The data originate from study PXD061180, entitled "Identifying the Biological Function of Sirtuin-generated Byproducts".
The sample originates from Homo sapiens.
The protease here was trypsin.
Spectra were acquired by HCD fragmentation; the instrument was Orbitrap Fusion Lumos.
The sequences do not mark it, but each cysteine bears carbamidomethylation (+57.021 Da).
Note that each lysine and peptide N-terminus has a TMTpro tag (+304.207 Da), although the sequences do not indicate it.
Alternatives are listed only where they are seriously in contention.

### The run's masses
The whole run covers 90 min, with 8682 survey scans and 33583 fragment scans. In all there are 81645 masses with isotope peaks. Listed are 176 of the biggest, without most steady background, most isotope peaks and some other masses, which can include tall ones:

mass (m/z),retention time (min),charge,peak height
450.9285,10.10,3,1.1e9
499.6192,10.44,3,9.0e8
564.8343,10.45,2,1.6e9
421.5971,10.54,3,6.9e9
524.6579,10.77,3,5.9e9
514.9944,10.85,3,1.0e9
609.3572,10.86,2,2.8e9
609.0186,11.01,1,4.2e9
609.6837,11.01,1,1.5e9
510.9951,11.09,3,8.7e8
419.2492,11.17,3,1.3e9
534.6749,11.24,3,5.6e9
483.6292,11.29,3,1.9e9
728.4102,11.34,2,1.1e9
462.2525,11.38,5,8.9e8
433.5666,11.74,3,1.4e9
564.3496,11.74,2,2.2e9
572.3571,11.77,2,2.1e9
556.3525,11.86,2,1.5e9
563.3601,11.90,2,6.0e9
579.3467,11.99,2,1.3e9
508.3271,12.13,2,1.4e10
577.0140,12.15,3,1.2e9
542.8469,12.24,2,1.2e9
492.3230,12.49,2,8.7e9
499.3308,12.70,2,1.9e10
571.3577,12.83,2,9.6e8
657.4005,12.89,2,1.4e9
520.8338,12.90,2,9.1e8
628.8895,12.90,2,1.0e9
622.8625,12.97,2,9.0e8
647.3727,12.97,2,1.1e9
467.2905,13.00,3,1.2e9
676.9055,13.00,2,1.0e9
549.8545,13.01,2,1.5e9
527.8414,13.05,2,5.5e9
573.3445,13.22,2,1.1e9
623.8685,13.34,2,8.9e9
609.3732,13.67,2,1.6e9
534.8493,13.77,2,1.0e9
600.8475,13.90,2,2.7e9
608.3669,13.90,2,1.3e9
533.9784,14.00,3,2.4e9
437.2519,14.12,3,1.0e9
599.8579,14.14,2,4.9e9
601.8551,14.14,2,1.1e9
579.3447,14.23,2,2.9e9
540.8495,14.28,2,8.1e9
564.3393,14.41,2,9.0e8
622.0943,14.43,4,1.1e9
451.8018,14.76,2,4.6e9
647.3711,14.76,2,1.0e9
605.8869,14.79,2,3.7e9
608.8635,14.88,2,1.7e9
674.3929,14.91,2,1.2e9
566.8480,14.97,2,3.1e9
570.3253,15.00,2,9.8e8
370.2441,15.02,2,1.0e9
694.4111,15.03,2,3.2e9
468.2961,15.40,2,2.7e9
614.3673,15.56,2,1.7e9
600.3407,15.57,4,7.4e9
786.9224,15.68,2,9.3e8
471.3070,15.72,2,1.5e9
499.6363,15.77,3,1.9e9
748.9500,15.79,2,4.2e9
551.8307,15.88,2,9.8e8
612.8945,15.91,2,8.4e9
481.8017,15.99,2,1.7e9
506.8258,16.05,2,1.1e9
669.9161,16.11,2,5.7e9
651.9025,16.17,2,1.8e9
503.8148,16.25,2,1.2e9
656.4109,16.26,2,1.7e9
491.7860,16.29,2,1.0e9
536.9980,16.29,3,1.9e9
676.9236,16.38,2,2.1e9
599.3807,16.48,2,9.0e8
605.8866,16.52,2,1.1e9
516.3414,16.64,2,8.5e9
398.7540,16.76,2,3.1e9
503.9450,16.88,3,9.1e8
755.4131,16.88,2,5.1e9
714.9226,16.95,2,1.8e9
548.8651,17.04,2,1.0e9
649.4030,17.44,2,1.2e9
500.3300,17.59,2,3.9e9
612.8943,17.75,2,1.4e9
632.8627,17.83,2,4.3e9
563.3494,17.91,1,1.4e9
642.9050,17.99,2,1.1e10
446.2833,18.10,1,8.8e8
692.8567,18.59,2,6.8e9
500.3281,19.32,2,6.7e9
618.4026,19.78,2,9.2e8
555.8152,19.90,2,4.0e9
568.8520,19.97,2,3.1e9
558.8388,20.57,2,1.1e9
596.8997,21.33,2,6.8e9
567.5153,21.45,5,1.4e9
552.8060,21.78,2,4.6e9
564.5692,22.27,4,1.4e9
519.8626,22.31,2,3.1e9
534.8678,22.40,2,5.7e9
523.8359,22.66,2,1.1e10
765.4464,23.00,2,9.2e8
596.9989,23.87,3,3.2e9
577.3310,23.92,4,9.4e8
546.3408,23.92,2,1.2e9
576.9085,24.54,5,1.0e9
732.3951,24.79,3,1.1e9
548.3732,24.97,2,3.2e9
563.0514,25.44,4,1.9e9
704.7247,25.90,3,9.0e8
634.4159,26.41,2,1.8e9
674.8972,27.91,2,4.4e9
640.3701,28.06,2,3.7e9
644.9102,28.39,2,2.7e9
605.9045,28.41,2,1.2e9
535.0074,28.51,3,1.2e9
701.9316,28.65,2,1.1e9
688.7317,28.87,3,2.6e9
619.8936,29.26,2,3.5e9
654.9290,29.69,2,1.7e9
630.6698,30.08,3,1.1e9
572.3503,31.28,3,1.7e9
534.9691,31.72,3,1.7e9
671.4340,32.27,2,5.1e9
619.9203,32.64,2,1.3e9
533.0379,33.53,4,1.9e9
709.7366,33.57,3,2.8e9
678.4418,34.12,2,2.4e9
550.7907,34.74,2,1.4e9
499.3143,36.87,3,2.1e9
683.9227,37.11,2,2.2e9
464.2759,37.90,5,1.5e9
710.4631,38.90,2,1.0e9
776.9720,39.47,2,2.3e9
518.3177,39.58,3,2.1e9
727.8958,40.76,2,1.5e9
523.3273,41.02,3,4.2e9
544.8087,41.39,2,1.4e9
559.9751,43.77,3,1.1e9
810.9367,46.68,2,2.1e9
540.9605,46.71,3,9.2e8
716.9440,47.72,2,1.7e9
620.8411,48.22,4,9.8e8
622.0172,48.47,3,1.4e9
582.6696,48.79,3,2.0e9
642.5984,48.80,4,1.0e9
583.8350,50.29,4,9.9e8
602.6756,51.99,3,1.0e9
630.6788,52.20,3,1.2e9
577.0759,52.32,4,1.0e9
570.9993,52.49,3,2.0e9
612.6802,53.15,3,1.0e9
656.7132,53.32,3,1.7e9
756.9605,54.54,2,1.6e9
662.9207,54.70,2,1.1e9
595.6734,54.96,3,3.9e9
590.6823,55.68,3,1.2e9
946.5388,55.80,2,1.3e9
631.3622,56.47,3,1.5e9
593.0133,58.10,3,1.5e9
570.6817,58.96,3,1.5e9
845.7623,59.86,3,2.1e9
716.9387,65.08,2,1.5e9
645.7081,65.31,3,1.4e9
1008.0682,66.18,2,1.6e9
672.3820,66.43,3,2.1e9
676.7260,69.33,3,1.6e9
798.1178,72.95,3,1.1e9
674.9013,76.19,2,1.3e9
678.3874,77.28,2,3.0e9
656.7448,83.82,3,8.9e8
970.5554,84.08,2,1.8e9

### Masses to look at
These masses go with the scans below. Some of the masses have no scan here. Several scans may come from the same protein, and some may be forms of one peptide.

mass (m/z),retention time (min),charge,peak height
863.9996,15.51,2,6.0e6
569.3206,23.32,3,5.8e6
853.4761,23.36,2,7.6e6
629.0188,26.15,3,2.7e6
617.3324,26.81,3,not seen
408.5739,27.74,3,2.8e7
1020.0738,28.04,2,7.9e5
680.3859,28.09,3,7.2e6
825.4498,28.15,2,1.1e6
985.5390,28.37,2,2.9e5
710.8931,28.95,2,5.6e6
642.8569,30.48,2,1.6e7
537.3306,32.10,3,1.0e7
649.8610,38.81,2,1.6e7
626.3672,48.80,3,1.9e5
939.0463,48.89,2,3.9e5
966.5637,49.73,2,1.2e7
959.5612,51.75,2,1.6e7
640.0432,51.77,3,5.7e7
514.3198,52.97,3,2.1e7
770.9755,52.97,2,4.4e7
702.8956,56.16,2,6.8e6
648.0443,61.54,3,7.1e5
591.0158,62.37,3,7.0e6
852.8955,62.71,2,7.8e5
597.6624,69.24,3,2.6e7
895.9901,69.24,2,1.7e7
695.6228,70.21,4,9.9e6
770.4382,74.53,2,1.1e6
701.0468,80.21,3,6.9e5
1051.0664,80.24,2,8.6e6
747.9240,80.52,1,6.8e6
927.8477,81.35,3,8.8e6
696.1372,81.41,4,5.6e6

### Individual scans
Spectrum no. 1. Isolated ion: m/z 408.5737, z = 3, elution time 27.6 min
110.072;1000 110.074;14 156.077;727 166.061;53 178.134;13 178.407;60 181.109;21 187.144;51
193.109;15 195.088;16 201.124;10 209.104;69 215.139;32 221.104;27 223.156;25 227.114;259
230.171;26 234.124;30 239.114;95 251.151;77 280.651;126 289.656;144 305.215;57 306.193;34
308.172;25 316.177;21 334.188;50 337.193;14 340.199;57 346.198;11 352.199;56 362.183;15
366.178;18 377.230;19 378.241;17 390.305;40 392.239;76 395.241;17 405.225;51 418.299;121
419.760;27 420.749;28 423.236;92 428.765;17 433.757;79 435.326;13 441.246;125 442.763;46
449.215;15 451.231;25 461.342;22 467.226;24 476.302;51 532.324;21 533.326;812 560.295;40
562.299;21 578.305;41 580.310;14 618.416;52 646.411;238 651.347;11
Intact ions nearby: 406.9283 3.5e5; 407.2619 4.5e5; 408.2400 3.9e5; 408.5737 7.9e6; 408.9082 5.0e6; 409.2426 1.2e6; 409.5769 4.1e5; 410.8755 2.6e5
Explained peaks:
* 156.077 = y1
* 227.114 = y2
* 340.199 = y3
* 441.246 = y4
* 578.305 = y5
* 289.656 = y5²⁺
* 346.198 = y6²⁺
* 418.299 = b1
* 533.326 = b2
* 646.411 = b3
* 392.239 = b4²⁺
* 442.763 = b5²⁺
* 209.104 = y2-H2O
* 423.236 = y4-H2O
* 560.295 = y5-H2O
* 280.651 = y5-H2O²⁺
* 337.193 = y6-H2O²⁺
* 433.757 = b5-H2O²⁺
* 390.305 = a1
* 618.416 = a3
* 187.144 = internal TL-CO
* 215.139 = internal TL
* 221.104 = internal HT-H2O
* 223.156 = internal IH-CO
* 239.114 = internal HT
* 251.151 = internal IH
* 334.188 = internal IHT-H2O
* 352.199 = internal IHT
* 366.178 = internal DIH
* 467.226 = internal DIHT
* 110.072 = H immonium
* 305.215 = intact tag
Plausible peptides:
* LDIHTLAH (prob. 99%)
From: GTPase-activating protein and VPS9 domain-containing protein 1 (GAPVD1, Q14C86)

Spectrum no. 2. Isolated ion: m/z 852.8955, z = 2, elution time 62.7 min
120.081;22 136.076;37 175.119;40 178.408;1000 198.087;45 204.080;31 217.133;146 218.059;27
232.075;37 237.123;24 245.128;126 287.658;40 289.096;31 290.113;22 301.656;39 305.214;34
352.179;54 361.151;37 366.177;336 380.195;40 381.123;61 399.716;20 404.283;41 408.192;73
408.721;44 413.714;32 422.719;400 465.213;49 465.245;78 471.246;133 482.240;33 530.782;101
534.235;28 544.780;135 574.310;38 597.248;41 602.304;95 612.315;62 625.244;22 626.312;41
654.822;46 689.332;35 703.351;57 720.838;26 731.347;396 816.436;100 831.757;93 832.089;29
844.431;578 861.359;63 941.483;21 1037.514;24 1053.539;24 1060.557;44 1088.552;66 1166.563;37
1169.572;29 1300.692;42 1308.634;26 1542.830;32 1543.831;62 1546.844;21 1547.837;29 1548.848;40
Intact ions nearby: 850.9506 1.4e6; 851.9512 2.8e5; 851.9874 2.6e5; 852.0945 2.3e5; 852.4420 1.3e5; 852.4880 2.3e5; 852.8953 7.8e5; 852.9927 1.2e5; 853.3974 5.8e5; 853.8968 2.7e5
Explained peaks:
* 237.123 = y2
* 861.359 = y7
* 465.245 = b1
* 602.304 = b2
* 731.347 = b3
* 844.431 = b4
* 941.483 = b5
* 471.246 = b5²⁺
* 1088.552 = b6
* 544.780 = b6²⁺
* 626.312 = b7²⁺
* 1308.634 = b8
* 654.822 = b8²⁺
* 574.310 = a2
* 703.351 = a3
* 816.436 = a4
* 1060.557 = a6
* 289.096 = internal GCA
* 380.195 = internal HEL
* 381.123 = internal YGC
* 408.192 = internal PFY
* 465.213 = internal PFYG
* 625.244 = internal PFYGC
* 120.081 = F immonium
* 136.076 = Y immonium
* 305.214 = intact tag
Plausible peptides:
* CHELPFYGCAF (prob. 99%)
From: FERM domain-containing protein 8 (FRMD8, Q9BZ67)

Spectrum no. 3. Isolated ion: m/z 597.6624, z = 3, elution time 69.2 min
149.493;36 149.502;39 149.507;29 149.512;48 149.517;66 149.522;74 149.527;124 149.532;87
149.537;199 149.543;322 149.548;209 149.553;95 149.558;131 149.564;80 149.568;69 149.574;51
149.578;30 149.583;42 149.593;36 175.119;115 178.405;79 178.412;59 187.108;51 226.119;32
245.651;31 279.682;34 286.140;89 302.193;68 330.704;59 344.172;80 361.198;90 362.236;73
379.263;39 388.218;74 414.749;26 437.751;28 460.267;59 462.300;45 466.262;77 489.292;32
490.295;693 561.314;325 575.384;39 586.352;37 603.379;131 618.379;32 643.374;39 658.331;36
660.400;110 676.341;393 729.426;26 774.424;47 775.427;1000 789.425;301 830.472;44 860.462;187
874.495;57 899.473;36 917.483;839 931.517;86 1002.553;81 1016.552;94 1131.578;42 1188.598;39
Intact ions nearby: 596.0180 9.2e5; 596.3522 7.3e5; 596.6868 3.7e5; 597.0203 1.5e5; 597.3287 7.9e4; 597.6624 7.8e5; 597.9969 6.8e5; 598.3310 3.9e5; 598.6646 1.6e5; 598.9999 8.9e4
Explained peaks:
* 175.119 = y1
* 361.198 = y2
* 460.267 = y3
* 561.314 = y4
* 676.341 = y5
* 789.425 = y6
* 860.462 = y7
* 917.483 = y8
* 1016.552 = y9
* 1131.578 = y10
* 1188.598 = y11
* 362.236 = b1
* 490.295 = b2
* 603.379 = b3
* 660.400 = b4
* 775.427 = b5
* 874.495 = b6
* 931.517 = b7
* 1002.553 = b8
* 344.172 = y2-NH3
* 658.331 = y5-H2O
* 899.473 = y8-H2O
* 586.352 = b3-NH3
* 643.374 = b4-NH3
* 462.300 = a2
* 575.384 = a3
* 286.140 = internal LGD
Plausible peptides:
* GQLGDVGALDTVWR (prob. 99%)
From: Tyrosine-protein phosphatase non-receptor type 23 (PTPN23, Q9H3S7)

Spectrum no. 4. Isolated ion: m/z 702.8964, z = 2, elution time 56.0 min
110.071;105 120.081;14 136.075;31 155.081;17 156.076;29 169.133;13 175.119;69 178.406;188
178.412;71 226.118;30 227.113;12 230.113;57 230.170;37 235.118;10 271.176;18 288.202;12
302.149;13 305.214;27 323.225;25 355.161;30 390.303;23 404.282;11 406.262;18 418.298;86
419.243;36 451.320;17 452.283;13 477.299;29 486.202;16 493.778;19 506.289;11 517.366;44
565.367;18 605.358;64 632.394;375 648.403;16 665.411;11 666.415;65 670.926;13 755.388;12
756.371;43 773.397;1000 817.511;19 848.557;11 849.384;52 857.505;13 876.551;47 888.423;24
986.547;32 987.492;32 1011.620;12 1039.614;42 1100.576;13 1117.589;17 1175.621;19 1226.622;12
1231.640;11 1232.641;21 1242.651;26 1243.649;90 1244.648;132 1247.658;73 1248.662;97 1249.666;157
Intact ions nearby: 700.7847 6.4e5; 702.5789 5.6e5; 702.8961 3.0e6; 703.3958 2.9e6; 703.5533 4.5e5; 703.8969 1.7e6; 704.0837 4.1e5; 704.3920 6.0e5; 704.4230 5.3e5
Explained peaks:
* 175.119 = y1
* 288.202 = y2
* 419.243 = y3
* 773.397 = y6
* 888.423 = y7
* 987.492 = y8
* 418.298 = b1
* 517.366 = b2
* 632.394 = b3
* 857.505 = b5
* 986.547 = b6
* 1117.589 = b7
* 271.176 = y2-NH3
* 755.388 = y6-H2O
* 756.371 = y6-NH3
* 390.303 = a1
* 226.118 = internal PQ
* 355.161 = internal PQE
* 486.202 = internal PQEM
* 305.214 = intact tag
Plausible peptides:
* LVDPQEMLR (prob. 99%)
From: NADPH:adrenodoxin oxidoreductase, mitochondrial (FDXR, P22570)

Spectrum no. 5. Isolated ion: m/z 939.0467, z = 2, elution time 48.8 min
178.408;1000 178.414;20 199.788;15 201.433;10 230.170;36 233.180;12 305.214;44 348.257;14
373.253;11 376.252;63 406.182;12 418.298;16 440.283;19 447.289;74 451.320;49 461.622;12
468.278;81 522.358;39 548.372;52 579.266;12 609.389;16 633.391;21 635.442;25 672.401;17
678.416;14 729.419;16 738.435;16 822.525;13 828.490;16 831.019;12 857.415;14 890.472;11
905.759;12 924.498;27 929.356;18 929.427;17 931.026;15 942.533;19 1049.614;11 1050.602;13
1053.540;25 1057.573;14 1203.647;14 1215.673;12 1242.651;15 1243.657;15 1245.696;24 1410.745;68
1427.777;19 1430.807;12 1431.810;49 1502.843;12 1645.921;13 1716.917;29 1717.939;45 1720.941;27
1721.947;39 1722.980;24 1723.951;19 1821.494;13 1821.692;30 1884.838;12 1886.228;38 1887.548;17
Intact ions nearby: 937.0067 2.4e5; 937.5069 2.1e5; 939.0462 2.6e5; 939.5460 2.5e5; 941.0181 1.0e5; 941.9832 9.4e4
Explained peaks:
* 451.320 = y1
* 522.358 = y2
* 635.442 = y3
* 1049.614 = y6
* 1430.807 = y10
* 376.252 = b1
* 447.289 = b2
* 672.401 = b4
* 729.419 = b5
* 828.490 = b6
* 942.533 = b7
* 1242.651 = b9
* 348.257 = a1
* 305.214 = intact tag
* 1243.657 = b9+i
Plausible peptides:
* AAPQGVNNWLAK (prob. 90%)
From: NIF3-like protein 1 (NIF3L1, Q9GZT8)

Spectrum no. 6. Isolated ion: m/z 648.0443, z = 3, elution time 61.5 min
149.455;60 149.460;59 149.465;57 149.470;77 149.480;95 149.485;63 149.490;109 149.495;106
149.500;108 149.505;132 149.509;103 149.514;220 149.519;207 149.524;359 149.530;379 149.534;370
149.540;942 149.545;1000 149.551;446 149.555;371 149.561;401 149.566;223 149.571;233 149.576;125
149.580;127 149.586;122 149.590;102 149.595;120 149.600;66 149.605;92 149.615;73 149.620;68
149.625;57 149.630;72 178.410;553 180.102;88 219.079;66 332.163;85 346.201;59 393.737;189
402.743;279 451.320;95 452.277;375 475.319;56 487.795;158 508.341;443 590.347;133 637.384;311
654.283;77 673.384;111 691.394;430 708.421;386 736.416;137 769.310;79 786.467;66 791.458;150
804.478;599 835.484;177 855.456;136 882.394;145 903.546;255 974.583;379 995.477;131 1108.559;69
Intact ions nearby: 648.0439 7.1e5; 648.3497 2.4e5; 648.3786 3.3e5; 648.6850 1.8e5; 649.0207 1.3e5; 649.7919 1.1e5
Explained peaks:
* 451.320 = y1
* 508.341 = y2
* 637.384 = y3
* 708.421 = y4
* 855.456 = y5
* 475.319 = b2
* 590.347 = b3
* 691.394 = b4
* 804.478 = b5
* 903.546 = b6
* 974.583 = b7
* 346.201 = y4-NH3²⁺
* 791.458 = y5-CH4SO
* 673.384 = b4-H2O
* 786.467 = b5-H2O
* 332.163 = internal AIM(+15.99)
Plausible peptides:
* AVDTIVAIM(+15.99)AEGK (prob. 99%)
From: Malignant T-cell-amplified sequence 1 (MCTS1, Q9ULC4)

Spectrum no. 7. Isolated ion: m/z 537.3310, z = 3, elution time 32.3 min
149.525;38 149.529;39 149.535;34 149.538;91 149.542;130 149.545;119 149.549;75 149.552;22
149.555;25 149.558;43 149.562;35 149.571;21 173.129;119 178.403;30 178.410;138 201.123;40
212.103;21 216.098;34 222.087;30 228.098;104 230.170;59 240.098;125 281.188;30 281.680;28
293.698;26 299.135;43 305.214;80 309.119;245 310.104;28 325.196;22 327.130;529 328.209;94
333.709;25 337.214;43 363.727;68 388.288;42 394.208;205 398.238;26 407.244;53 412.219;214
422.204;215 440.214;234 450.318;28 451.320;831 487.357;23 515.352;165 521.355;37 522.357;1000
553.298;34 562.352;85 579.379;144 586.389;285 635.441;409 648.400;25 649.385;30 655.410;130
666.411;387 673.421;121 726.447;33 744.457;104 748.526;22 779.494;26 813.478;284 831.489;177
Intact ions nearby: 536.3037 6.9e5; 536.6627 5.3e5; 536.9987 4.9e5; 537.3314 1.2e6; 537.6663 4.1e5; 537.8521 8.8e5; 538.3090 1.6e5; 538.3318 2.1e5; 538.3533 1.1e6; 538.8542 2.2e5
Explained peaks:
* 451.320 = y1
* 579.379 = y2
* 666.411 = y3
* 333.709 = y3²⁺
* 779.494 = y4
* 515.352 = b2
* 586.389 = b3
* 673.421 = b4
* 744.457 = b5
* 831.489 = b6
* 562.352 = y2-NH3
* 281.680 = y2-NH3²⁺
* 648.400 = y3-H2O
* 649.385 = y3-NH3
* 325.196 = y3-NH3²⁺
* 655.410 = b4-H2O
* 726.447 = b5-H2O
* 813.478 = b6-H2O
* 487.357 = a2
* 305.214 = intact tag
Plausible peptides:
* PLASASISQK (prob. 99%)
From: Tyrosine-protein phosphatase non-receptor type 23 (PTPN23, Q9H3S7)

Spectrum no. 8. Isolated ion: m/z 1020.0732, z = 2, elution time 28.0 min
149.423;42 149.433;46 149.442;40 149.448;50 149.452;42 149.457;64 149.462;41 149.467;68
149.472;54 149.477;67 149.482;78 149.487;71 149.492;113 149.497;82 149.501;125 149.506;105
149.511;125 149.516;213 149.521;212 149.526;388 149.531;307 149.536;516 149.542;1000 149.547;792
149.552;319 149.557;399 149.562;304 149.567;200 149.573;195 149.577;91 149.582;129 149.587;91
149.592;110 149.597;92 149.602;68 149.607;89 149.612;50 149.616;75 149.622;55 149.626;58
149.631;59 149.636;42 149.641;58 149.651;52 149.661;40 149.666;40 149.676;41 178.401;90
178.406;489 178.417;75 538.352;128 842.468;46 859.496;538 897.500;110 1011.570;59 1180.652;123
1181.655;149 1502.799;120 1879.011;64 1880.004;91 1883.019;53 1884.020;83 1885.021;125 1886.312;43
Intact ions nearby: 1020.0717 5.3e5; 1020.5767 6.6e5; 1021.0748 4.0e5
Explained peaks:
* 538.352 = y2
* 897.500 = y5
* 1180.652 = y8
* 859.496 = b5
* 842.468 = b5-NH3
* 1011.570 = precursor-NH3²⁺
* 1181.655 = y8+i
Plausible peptides:
* SRPVDPSVPFDSK (prob. 90%)
From: NADPH:adrenodoxin oxidoreductase, mitochondrial (FDXR, P22570)

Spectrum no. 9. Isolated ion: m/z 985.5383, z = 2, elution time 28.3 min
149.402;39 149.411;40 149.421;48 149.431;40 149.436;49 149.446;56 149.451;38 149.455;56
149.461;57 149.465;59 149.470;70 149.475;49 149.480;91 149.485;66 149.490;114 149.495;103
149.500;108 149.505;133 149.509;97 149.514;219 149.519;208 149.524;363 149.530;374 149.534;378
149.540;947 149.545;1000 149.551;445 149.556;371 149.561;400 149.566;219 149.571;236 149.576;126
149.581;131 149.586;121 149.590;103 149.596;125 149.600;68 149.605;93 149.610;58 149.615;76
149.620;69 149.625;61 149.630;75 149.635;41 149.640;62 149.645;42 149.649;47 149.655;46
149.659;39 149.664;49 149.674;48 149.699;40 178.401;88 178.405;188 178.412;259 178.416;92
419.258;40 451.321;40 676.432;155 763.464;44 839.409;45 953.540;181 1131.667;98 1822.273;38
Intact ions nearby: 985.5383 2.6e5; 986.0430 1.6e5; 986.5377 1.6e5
Explained peaks:
* 451.321 = y1
* 676.432 = y4
* 763.464 = y5
* 1131.667 = y9
* 419.258 = b1
* 839.409 = b4
* 953.540 = precursor-CH4SO²⁺
Plausible peptides:
* NIM(+15.99)CPGLTSPGAK (prob. 40%)
From: Malignant T-cell-amplified sequence 1 (MCTS1, Q9ULC4) (or a close relative), if the peptide is right

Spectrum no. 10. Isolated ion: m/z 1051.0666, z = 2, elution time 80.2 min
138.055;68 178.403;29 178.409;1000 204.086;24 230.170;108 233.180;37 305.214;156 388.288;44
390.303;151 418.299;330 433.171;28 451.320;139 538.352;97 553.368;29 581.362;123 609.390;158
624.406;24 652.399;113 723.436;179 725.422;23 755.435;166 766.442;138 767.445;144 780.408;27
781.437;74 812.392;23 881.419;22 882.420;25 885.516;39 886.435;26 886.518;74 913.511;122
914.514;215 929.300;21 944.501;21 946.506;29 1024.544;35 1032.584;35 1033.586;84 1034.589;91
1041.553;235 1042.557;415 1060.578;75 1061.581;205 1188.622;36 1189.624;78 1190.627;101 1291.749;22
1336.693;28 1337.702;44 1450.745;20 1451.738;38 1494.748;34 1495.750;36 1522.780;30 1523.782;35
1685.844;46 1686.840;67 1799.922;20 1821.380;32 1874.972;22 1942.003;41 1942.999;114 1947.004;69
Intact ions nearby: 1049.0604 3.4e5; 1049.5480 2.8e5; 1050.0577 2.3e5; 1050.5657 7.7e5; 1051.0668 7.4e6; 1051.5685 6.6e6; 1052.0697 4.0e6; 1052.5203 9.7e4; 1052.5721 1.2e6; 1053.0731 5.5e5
Explained peaks:
* 451.320 = y1
* 538.352 = y2
* 609.390 = y3
* 781.437 = y5
* 944.501 = y6
* 1041.553 = y7
* 1188.622 = y8
* 418.299 = b1
* 581.362 = b2
* 652.399 = b3
* 766.442 = b4
* 913.511 = b5
* 1060.578 = b6
* 390.303 = a1
* 553.368 = a2
* 624.406 = a3
* 885.516 = a5
* 1032.584 = a6
* 1042.557 = precursor-NH3²⁺
* 433.171 = internal PYGD
* 305.214 = intact tag
Plausible peptides:
* IYANFFPYGDASK (prob. 99%)
From: Hippocalcin-like protein 1 (HPCAL1, P37235) (or a close relative)

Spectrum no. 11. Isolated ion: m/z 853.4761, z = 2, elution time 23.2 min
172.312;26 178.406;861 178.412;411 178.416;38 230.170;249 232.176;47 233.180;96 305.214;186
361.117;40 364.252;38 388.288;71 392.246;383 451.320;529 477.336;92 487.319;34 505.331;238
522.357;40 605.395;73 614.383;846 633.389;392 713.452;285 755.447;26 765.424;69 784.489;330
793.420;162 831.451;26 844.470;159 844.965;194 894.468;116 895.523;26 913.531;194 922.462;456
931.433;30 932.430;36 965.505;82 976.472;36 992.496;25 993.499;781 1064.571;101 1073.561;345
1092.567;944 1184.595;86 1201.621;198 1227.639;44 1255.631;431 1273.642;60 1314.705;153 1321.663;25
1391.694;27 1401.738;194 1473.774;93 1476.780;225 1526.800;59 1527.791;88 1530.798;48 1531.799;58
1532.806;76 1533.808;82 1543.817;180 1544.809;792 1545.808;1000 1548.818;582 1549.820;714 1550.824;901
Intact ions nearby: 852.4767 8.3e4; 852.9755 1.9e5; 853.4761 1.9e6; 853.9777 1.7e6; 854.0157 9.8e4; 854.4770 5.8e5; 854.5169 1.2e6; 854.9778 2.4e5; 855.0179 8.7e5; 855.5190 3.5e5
Explained peaks:
* 451.320 = y1
* 614.383 = y2
* 713.452 = y3
* 784.489 = y4
* 913.531 = y5
* 1073.561 = y6
* 1201.621 = y7
* 1314.705 = y8
* 392.246 = b1
* 505.331 = b2
* 633.389 = b3
* 793.420 = b4
* 922.462 = b5
* 993.499 = b6
* 1092.567 = b7
* 1255.631 = b8
* 895.523 = y5-H2O
* 1184.595 = y7-NH3
* 487.319 = b2-H2O
* 976.472 = b6-NH3
* 364.252 = a1
* 477.336 = a2
* 605.395 = a3
* 765.424 = a4
* 894.468 = a5
* 965.505 = a6
* 1064.571 = a7
* 1227.639 = a8
* 844.470 = precursor-H2O²⁺
* 844.965 = precursor-NH3²⁺
* 361.117 = internal CEA
* 305.214 = intact tag
Plausible peptides:
* SLQCEAVYK (prob. 99%)
From: Integrin alpha-5 (ITGA5, P08648)

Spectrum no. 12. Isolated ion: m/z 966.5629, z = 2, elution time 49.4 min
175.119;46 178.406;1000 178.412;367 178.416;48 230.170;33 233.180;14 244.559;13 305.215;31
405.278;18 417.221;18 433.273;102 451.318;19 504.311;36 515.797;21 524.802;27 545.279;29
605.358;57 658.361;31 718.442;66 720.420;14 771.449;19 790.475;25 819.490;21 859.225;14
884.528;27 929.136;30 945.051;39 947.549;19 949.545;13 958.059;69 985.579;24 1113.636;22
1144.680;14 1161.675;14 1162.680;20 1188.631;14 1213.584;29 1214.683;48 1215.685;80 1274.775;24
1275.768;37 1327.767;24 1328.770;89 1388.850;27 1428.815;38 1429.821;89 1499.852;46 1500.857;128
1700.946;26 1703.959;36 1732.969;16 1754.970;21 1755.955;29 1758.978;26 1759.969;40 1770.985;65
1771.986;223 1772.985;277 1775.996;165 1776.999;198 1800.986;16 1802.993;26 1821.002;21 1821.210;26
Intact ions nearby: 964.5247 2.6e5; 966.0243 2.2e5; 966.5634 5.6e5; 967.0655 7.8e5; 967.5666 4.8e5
Explained peaks:
* 175.119 = y1
* 417.221 = y4
* 545.279 = y5
* 658.361 = y6
* 771.449 = y7
* 884.528 = y8
* 985.579 = y9
* 1113.636 = y10
* 1214.683 = y11
* 1327.767 = y12
* 1428.815 = y13
* 1499.852 = y14
* 433.273 = b1
* 504.311 = b2
* 605.358 = b3
* 718.442 = b4
* 819.490 = b5
* 947.549 = b6
* 1161.675 = b8
* 1274.775 = b9
* 405.278 = a1
* 305.215 = intact tag
* 1162.680 = b8+i
* 1275.768 = b9+i
Plausible peptides:
* QATLTQTLLIQNGAR (prob. 99%)
From: Integrin alpha-5 (ITGA5, P08648)

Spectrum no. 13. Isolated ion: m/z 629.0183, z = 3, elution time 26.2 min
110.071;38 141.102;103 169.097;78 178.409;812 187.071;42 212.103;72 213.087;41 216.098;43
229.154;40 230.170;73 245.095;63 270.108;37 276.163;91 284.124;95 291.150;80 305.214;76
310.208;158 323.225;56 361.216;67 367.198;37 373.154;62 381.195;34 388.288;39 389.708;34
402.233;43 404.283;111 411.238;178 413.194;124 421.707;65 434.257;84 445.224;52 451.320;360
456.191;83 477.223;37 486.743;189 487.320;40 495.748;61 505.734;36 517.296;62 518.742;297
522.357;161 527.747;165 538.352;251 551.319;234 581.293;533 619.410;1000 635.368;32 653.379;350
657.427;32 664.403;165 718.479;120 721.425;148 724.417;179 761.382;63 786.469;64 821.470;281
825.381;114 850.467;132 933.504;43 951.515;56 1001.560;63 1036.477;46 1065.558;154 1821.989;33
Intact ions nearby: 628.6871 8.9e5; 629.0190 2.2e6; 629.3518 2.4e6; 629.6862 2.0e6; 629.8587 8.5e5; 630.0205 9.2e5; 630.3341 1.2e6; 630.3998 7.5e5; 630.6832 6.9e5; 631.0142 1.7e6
Explained peaks:
* 451.320 = y1
* 522.357 = y2
* 619.410 = y3
* 310.208 = y3²⁺
* 718.479 = y4
* 434.257 = b1
* 581.293 = b2
* 825.381 = b4
* 517.296 = b2-CH4SO
* 761.382 = b4-CH4SO
* 1036.477 = b6-H2O
* 373.154 = internal PM(+15.99)Q
* 305.214 = intact tag
Plausible peptides:
* EM(+15.99)PM(+15.99)QTLVPAK (prob. 99%)
From: Prosaposin (PSAP, P07602)

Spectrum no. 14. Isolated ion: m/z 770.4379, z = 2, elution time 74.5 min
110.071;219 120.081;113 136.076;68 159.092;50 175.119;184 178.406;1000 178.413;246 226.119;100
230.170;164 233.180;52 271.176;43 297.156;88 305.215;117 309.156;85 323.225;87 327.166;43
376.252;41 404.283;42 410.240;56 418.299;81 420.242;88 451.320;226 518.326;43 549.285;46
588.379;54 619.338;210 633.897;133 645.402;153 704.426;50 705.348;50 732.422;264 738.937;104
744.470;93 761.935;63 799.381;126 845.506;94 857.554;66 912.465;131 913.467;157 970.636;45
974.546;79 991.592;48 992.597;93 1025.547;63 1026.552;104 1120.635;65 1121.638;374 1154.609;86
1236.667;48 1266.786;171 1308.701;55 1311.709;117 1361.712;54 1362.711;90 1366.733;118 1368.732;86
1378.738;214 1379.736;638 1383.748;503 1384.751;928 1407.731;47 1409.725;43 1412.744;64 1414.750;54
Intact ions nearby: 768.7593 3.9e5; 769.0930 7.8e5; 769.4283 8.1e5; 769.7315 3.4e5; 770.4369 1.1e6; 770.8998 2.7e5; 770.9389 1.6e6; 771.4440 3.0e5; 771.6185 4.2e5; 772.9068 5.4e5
Explained peaks:
* 175.119 = y1
* 991.592 = y8
* 1120.635 = y9
* 420.242 = b1
* 549.285 = b2
* 799.381 = b4
* 912.465 = b5
* 1025.547 = b6
* 271.176 = y2-NH3
* 136.076 = Y immonium
* 305.215 = intact tag
Plausible peptides:
* DESYLLQVLR (prob. 85%)
From: GTPase-activating protein and VPS9 domain-containing protein 1 (GAPVD1, Q14C86)

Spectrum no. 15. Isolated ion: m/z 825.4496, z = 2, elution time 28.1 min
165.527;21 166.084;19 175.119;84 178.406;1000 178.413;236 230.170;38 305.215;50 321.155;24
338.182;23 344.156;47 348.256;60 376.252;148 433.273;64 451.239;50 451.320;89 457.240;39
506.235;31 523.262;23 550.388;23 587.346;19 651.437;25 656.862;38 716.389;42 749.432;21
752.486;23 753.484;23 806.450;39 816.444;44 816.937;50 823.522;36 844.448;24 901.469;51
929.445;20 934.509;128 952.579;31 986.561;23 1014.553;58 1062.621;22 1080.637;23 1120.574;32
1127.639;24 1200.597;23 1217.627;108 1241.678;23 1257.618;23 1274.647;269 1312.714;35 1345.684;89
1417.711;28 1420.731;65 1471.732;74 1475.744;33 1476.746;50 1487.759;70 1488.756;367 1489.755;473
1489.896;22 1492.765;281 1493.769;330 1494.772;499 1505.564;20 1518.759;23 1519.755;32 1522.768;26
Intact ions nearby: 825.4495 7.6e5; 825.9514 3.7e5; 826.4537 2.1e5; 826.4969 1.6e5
Explained peaks:
* 175.119 = y1
* 338.182 = y2
* 523.262 = y4
* 749.432 = y6
* 806.450 = y7
* 934.509 = y8
* 1120.574 = y10
* 1217.627 = y11
* 1274.647 = y12
* 376.252 = b1
* 433.273 = b2
* 587.346 = b4
* 716.389 = b5
* 844.448 = b6
* 901.469 = b7
* 1014.553 = b8
* 1127.639 = b9
* 1241.678 = b10
* 1312.714 = b11
* 321.155 = y2-NH3
* 506.235 = y4-NH3
* 1200.597 = y11-NH3
* 1257.618 = y12-NH3
* 348.256 = a1
* 986.561 = a8
* 816.444 = precursor-H2O²⁺
* 816.937 = precursor-NH3²⁺
* 305.215 = intact tag
Plausible peptides:
* AGPGEQGLLNAYR (prob. 99%)
From: FERM domain-containing protein 8 (FRMD8, Q9BZ67)

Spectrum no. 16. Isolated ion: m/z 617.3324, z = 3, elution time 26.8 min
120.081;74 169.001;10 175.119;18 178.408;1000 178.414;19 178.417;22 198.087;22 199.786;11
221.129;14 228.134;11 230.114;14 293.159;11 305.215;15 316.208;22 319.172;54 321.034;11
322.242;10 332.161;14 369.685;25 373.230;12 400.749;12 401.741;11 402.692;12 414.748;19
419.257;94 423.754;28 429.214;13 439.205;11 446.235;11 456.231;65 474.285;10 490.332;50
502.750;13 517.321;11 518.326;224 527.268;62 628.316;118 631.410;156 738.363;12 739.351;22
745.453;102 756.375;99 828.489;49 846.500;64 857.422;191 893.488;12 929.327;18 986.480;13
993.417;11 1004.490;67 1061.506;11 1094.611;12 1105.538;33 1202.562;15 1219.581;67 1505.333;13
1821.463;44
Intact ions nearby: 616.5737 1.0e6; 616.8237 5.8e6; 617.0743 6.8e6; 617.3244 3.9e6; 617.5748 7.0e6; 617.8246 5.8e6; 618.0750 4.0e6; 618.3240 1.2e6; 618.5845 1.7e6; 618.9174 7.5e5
Explained peaks:
* 175.119 = y1
* 319.172 = y3
* 456.231 = y4
* 527.268 = y5
* 628.316 = y6
* 756.375 = y7
* 857.422 = y8
* 429.214 = y8²⁺
* 1004.490 = y9
* 502.750 = y9²⁺
* 1105.538 = y10
* 1219.581 = y11
* 419.257 = b1
* 518.326 = b2
* 631.410 = b3
* 745.453 = b4
* 846.500 = b5
* 1094.611 = b7
* 439.205 = y4-NH3
* 738.363 = y7-H2O
* 739.351 = y7-NH3
* 369.685 = y7-H2O²⁺
* 986.480 = y9-H2O
* 1202.562 = y11-NH3
* 828.489 = b5-H2O
* 490.332 = a2
* 228.134 = internal IN
* 230.114 = internal TQ
* 120.081 = F immonium
* 305.215 = intact tag
Plausible peptides:
* NVINTFTQTAHSGR (prob. 99%)
From: NADPH:adrenodoxin oxidoreductase, mitochondrial (FDXR, P22570)

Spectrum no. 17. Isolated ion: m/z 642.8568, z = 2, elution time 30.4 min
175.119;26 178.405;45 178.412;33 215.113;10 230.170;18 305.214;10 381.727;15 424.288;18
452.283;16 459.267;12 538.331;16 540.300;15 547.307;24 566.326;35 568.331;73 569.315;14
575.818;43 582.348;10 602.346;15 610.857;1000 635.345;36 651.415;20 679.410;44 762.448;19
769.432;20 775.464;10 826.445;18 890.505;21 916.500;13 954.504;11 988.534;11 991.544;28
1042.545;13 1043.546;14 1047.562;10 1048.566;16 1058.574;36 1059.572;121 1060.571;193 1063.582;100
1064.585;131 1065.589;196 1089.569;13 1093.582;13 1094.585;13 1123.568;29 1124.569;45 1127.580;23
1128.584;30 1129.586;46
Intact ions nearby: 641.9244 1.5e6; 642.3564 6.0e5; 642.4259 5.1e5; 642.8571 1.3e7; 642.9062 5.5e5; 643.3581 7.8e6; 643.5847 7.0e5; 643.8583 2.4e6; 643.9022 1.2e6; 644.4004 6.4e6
Explained peaks:
* 175.119 = y1
* 459.267 = y4
* 452.283 = b1
* 566.326 = b2
* 679.410 = b3
* 826.445 = b4
* 954.504 = b5
* 215.113 = y2-NH3
* 769.432 = y7-CH4SO
* 762.448 = b4-CH4SO
* 890.505 = b5-CH4SO
* 424.288 = a1
* 538.331 = a2
* 651.415 = a3
* 610.857 = precursor-CH4SO²⁺
* 305.214 = intact tag
Plausible peptides:
* FNLM(+15.99)QVGR (prob. 90%)
From: GTPase-activating protein and VPS9 domain-containing protein 1 (GAPVD1, Q14C86)

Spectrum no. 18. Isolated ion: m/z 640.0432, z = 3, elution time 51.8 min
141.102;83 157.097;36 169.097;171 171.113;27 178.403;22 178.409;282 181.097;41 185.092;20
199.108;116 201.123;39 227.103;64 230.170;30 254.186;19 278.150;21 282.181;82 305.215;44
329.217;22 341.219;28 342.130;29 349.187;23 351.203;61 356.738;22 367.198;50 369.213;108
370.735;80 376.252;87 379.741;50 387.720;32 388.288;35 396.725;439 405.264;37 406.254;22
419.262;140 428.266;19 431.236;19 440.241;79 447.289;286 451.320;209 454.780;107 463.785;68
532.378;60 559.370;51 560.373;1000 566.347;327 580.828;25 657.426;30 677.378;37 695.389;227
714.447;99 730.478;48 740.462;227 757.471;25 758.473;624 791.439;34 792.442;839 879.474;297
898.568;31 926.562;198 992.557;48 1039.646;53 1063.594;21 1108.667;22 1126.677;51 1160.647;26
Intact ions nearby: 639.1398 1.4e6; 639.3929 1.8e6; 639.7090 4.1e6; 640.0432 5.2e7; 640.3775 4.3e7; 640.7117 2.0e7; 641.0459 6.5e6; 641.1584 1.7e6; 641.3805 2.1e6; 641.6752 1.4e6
Explained peaks:
* 451.320 = y1
* 566.347 = y2
* 695.389 = y3
* 792.442 = y4
* 396.725 = y4²⁺
* 879.474 = y5
* 440.241 = y5²⁺
* 992.557 = y6
* 1063.594 = y7
* 1160.647 = y8
* 580.828 = y8²⁺
* 376.252 = b1
* 447.289 = b2
* 560.373 = b3
* 657.426 = b4
* 758.473 = b5
* 926.562 = b7
* 1039.646 = b8
* 1126.677 = b9
* 677.378 = y3-H2O
* 387.720 = y4-H2O²⁺
* 431.236 = y5-H2O²⁺
* 740.462 = b5-H2O
* 1108.667 = b9-H2O
* 532.378 = a3
* 730.478 = a5
* 898.568 = a7
* 141.102 = internal PA-CO
* 157.097 = internal SP-CO
* 169.097 = internal PA
* 171.113 = internal PT-CO
* 181.097 = internal PT-H2O
* 185.092 = internal SP
* 199.108 = internal PT
* 201.123 = internal LS
* 227.103 = internal PE
* 282.181 = internal ALP
* 342.130 = internal PED
* 367.198 = internal PTPA
* 369.213 = internal PALS
* 305.215 = intact tag
Plausible peptides:
* AALPTPALSPEDK (prob. 99%)
From: Tyrosine-protein phosphatase non-receptor type 23 (PTPN23, Q9H3S7)

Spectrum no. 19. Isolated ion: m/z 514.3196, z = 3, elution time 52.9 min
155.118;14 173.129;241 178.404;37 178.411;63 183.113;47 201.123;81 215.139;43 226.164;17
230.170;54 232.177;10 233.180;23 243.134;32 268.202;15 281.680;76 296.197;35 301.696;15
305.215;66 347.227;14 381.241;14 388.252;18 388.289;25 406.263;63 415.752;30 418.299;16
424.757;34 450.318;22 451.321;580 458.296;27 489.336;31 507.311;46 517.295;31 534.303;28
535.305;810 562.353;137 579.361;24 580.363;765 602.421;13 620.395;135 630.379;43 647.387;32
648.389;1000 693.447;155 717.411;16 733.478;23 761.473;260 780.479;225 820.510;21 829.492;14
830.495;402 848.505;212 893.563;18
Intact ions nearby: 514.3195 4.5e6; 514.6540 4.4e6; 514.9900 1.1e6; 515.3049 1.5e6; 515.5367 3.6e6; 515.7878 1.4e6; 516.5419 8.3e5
Explained peaks:
* 451.321 = y1
* 226.164 = y1²⁺
* 580.363 = y2
* 693.447 = y3
* 347.227 = y3²⁺
* 780.479 = y4
* 893.563 = y5
* 406.263 = b1
* 535.305 = b2
* 648.389 = b3
* 761.473 = b4
* 848.505 = b5
* 562.353 = y2-H2O
* 281.680 = y2-H2O²⁺
* 517.295 = b2-H2O
* 630.379 = b3-H2O
* 830.495 = b5-H2O
* 507.311 = a2
* 620.395 = a3
* 733.478 = a4
* 820.510 = a5
* 173.129 = internal LS-CO
* 183.113 = internal LS-H2O
* 201.123 = internal LS
* 215.139 = internal EI-CO
* 243.134 = internal EI
* 305.215 = intact tag
Plausible peptides:
* TEILSLEK (prob. 99%)
From: NIF3-like protein 1 (NIF3L1, Q9GZT8)

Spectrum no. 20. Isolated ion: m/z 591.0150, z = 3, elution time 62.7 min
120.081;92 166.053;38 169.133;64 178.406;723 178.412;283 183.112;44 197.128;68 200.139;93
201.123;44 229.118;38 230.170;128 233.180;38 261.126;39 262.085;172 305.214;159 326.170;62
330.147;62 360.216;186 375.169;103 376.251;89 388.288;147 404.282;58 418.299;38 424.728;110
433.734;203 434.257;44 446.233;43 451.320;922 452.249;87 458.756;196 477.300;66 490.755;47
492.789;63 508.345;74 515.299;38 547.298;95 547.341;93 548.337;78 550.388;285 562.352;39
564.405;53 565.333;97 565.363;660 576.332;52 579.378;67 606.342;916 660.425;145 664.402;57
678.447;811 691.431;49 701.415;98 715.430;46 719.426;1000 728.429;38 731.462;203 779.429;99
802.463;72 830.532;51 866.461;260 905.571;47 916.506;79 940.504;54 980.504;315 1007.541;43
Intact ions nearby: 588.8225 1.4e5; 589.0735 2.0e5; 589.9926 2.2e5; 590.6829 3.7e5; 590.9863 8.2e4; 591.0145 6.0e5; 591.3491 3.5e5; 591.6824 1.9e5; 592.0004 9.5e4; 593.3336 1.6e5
Explained peaks:
* 451.320 = y1
* 565.363 = y2
* 678.447 = y3
* 905.571 = y5
* 376.251 = b1
* 477.300 = b2
* 606.342 = b3
* 719.426 = b4
* 866.461 = b5
* 980.504 = b6
* 548.337 = y2-NH3
* 701.415 = b4-H2O
* 802.463 = b5-CH4SO
* 916.506 = b6-CH4SO
* 691.431 = a4
* 261.126 = internal LM(+15.99)
* 262.085 = internal M(+15.99)N
* 375.169 = internal LM(+15.99)N
* 305.214 = intact tag
Plausible peptides:
* ATELM(+15.99)NILNK (prob. 99%)
From: Calpain small subunit 1 (CAPNS1, P04632)

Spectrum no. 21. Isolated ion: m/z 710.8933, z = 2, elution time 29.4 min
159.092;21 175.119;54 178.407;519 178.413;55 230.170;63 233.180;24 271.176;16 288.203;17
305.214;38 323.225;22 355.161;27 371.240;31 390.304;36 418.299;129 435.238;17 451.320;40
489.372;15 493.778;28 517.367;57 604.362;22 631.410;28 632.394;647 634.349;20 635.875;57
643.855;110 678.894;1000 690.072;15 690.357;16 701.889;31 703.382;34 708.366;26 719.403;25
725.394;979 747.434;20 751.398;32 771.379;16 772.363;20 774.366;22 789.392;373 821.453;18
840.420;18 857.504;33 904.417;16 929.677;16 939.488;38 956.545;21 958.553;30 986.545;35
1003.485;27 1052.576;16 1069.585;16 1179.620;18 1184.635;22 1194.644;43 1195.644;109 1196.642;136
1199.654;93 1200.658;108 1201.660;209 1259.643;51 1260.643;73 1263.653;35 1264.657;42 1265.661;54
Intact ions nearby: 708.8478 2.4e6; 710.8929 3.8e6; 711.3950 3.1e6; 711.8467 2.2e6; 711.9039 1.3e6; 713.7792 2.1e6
Compared with scan 4, this peptide measures about 15.99 Da heavier. Shared peaks include that scan's b1, b2, b3, b5, b6, y1 and y2. Shifted by that mass: scan 4's y3 to 435.238, y6 to 789.392, y7 to 904.417, y8 to 1003.485.
Explained peaks:
* 175.119 = y1
* 288.203 = y2
* 435.238 = y3
* 789.392 = y6
* 904.417 = y7
* 1003.485 = y8
* 418.299 = b1
* 517.367 = b2
* 632.394 = b3
* 857.504 = b5
* 986.545 = b6
* 271.176 = y2-NH3
* 371.240 = y3-CH4SO
* 725.394 = y6-CH4SO
* 771.379 = y6-H2O
* 772.363 = y6-NH3
* 840.420 = y7-CH4SO
* 939.488 = y8-CH4SO
* 1069.585 = b7-CH4SO
* 390.304 = a1
* 489.372 = a2
* 958.553 = a6
* 678.894 = precursor-CH4SO²⁺
* 701.889 = precursor-H2O²⁺
* 355.161 = internal PQE
* 305.214 = intact tag
Plausible peptides:
* LVDPQEM(+15.99)LR (prob. 99%)
From: NADPH:adrenodoxin oxidoreductase, mitochondrial (FDXR, P22570)

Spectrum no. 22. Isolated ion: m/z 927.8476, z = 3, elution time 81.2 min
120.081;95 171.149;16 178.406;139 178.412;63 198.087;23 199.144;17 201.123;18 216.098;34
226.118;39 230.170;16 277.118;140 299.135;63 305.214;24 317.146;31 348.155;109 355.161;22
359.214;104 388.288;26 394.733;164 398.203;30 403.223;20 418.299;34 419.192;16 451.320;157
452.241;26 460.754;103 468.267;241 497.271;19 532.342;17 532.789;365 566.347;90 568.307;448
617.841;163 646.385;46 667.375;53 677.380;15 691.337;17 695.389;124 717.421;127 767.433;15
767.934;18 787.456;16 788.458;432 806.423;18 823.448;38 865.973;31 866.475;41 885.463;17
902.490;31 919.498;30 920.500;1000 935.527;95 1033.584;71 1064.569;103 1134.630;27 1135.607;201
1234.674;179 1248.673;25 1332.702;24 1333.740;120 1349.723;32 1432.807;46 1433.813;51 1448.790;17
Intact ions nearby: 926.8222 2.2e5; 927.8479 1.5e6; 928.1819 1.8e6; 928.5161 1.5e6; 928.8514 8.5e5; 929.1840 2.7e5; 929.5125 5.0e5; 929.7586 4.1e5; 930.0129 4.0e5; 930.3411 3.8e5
Explained peaks:
* 451.320 = y1
* 566.347 = y2
* 695.389 = y3
* 823.448 = y4
* 920.500 = y5
* 460.754 = y5²⁺
* 1033.584 = y6
* 1134.630 = y7
* 1248.673 = y8
* 1349.723 = y9
* 1448.790 = y10
* 418.299 = b1
* 532.342 = b2
* 646.385 = b3
* 717.421 = b4
* 788.458 = b5
* 935.527 = b6
* 1064.569 = b7
* 1135.607 = b8
* 1234.674 = b9
* 1333.740 = b10
* 1432.807 = b11
* 677.380 = y3-H2O
* 806.423 = y4-NH3
* 403.223 = y4-H2O²⁺
* 902.490 = y5-H2O
* 452.241 = y5-NH3²⁺
* 1332.702 = y9-NH3
* 171.149 = internal VV-CO
* 198.087 = internal TN-H2O
* 199.144 = internal VV
* 201.123 = internal VT
* 216.098 = internal TN
* 226.118 = internal PQ
* 277.118 = internal FE
* 299.135 = internal TNT-H2O
* 317.146 = internal TNT
* 348.155 = internal AFE
* 355.161 = internal PQE
* 419.192 = internal AAFE
* 120.081 = F immonium
* 305.214 = intact tag
* 1433.813 = b11+i
Plausible peptides:
* INNAAFEAVVVTNTIPQEDK (prob. 99%)
From: Ribose-phosphate pyrophosphokinase 2 (PRPS2, P11908)

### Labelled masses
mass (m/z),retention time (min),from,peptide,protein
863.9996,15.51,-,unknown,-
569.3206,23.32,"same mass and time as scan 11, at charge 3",SLQCEAVYK,ITGA5
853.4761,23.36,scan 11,SLQCEAVYK,ITGA5
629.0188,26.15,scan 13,EM(+15.99)PM(+15.99)QTLVPAK,PSAP
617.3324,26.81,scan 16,NVINTFTQTAHSGR,FDXR
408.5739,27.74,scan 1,LDIHTLAH,GAPVD1
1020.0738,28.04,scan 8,SRPVDPSVPFDSK,FDXR
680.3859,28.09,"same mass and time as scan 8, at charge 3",SRPVDPSVPFDSK,FDXR
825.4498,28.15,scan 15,AGPGEQGLLNAYR,FRMD8
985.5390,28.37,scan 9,NIM(+15.99)CPGLTSPGAK (only a guess),"MCTS1 (or a close relative), if the peptide is right"
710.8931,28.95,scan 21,LVDPQEM(+15.99)LR,FDXR
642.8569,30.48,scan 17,FNLM(+15.99)QVGR,GAPVD1
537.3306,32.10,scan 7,PLASASISQK,PTPN23
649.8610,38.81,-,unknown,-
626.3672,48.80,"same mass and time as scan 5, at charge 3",AAPQGVNNWLAK,NIF3L1
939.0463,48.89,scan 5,AAPQGVNNWLAK,NIF3L1
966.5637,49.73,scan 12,QATLTQTLLIQNGAR,ITGA5
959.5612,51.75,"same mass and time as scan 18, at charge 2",AALPTPALSPEDK,PTPN23
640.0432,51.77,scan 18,AALPTPALSPEDK,PTPN23
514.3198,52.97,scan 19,TEILSLEK,NIF3L1
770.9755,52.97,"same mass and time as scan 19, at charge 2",TEILSLEK,NIF3L1
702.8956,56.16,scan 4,LVDPQEMLR,FDXR
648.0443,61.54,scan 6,AVDTIVAIM(+15.99)AEGK,MCTS1
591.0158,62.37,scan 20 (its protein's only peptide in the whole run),ATELM(+15.99)NILNK,CAPNS1 (rests on one peptide)
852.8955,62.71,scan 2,CHELPFYGCAF,FRMD8
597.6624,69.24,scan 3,GQLGDVGALDTVWR,PTPN23
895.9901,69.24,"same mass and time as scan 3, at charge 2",GQLGDVGALDTVWR,PTPN23
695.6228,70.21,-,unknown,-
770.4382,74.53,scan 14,DESYLLQVLR,GAPVD1
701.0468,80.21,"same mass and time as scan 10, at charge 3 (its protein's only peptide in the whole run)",IYANFFPYGDASK,HPCAL1 (or a close relative) (rests on one peptide)
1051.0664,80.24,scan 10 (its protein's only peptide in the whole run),IYANFFPYGDASK,HPCAL1 (or a close relative) (rests on one peptide)
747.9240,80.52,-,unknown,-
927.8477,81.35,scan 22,INNAAFEAVVVTNTIPQEDK,PRPS2
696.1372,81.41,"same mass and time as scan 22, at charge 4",INNAAFEAVVVTNTIPQEDK,PRPS2

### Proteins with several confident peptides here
- Scans 1, 14 and 17: 3 peptides of GTPase-activating protein and VPS9 domain-containing protein 1 (GAPVD1, Q14C86). These scans cover residues 4-11, 145-154 and 339-346 of its 1478 residues.
- Scans 2 and 15: 2 peptides of FERM domain-containing protein 8 (FRMD8, Q9BZ67). These scans cover residues 223-235 and 261-271 of its 464 residues.
- Scans 3, 7 and 18: 3 peptides of Tyrosine-protein phosphatase non-receptor type 23 (PTPN23, Q9H3S7). These scans cover residues 538-550, 1183-1196 and 1468-1477 of its 1636 residues.
- Scans 4, 8, 16 and 21: 3 peptides of NADPH:adrenodoxin oxidoreductase, mitochondrial (FDXR, P22570). These scans cover residues 91-104, 364-376 and 479-487 of its 491 residues.
- Scans 5 and 19: 2 peptides of NIF3-like protein 1 (NIF3L1, Q9GZT8). These scans cover residues 132-143 and 235-242 of its 377 residues.
- Scans 11 and 12: 2 peptides of Integrin alpha-5 (ITGA5, P08648). These scans cover residues 567-581 and 954-962 of its 1049 residues.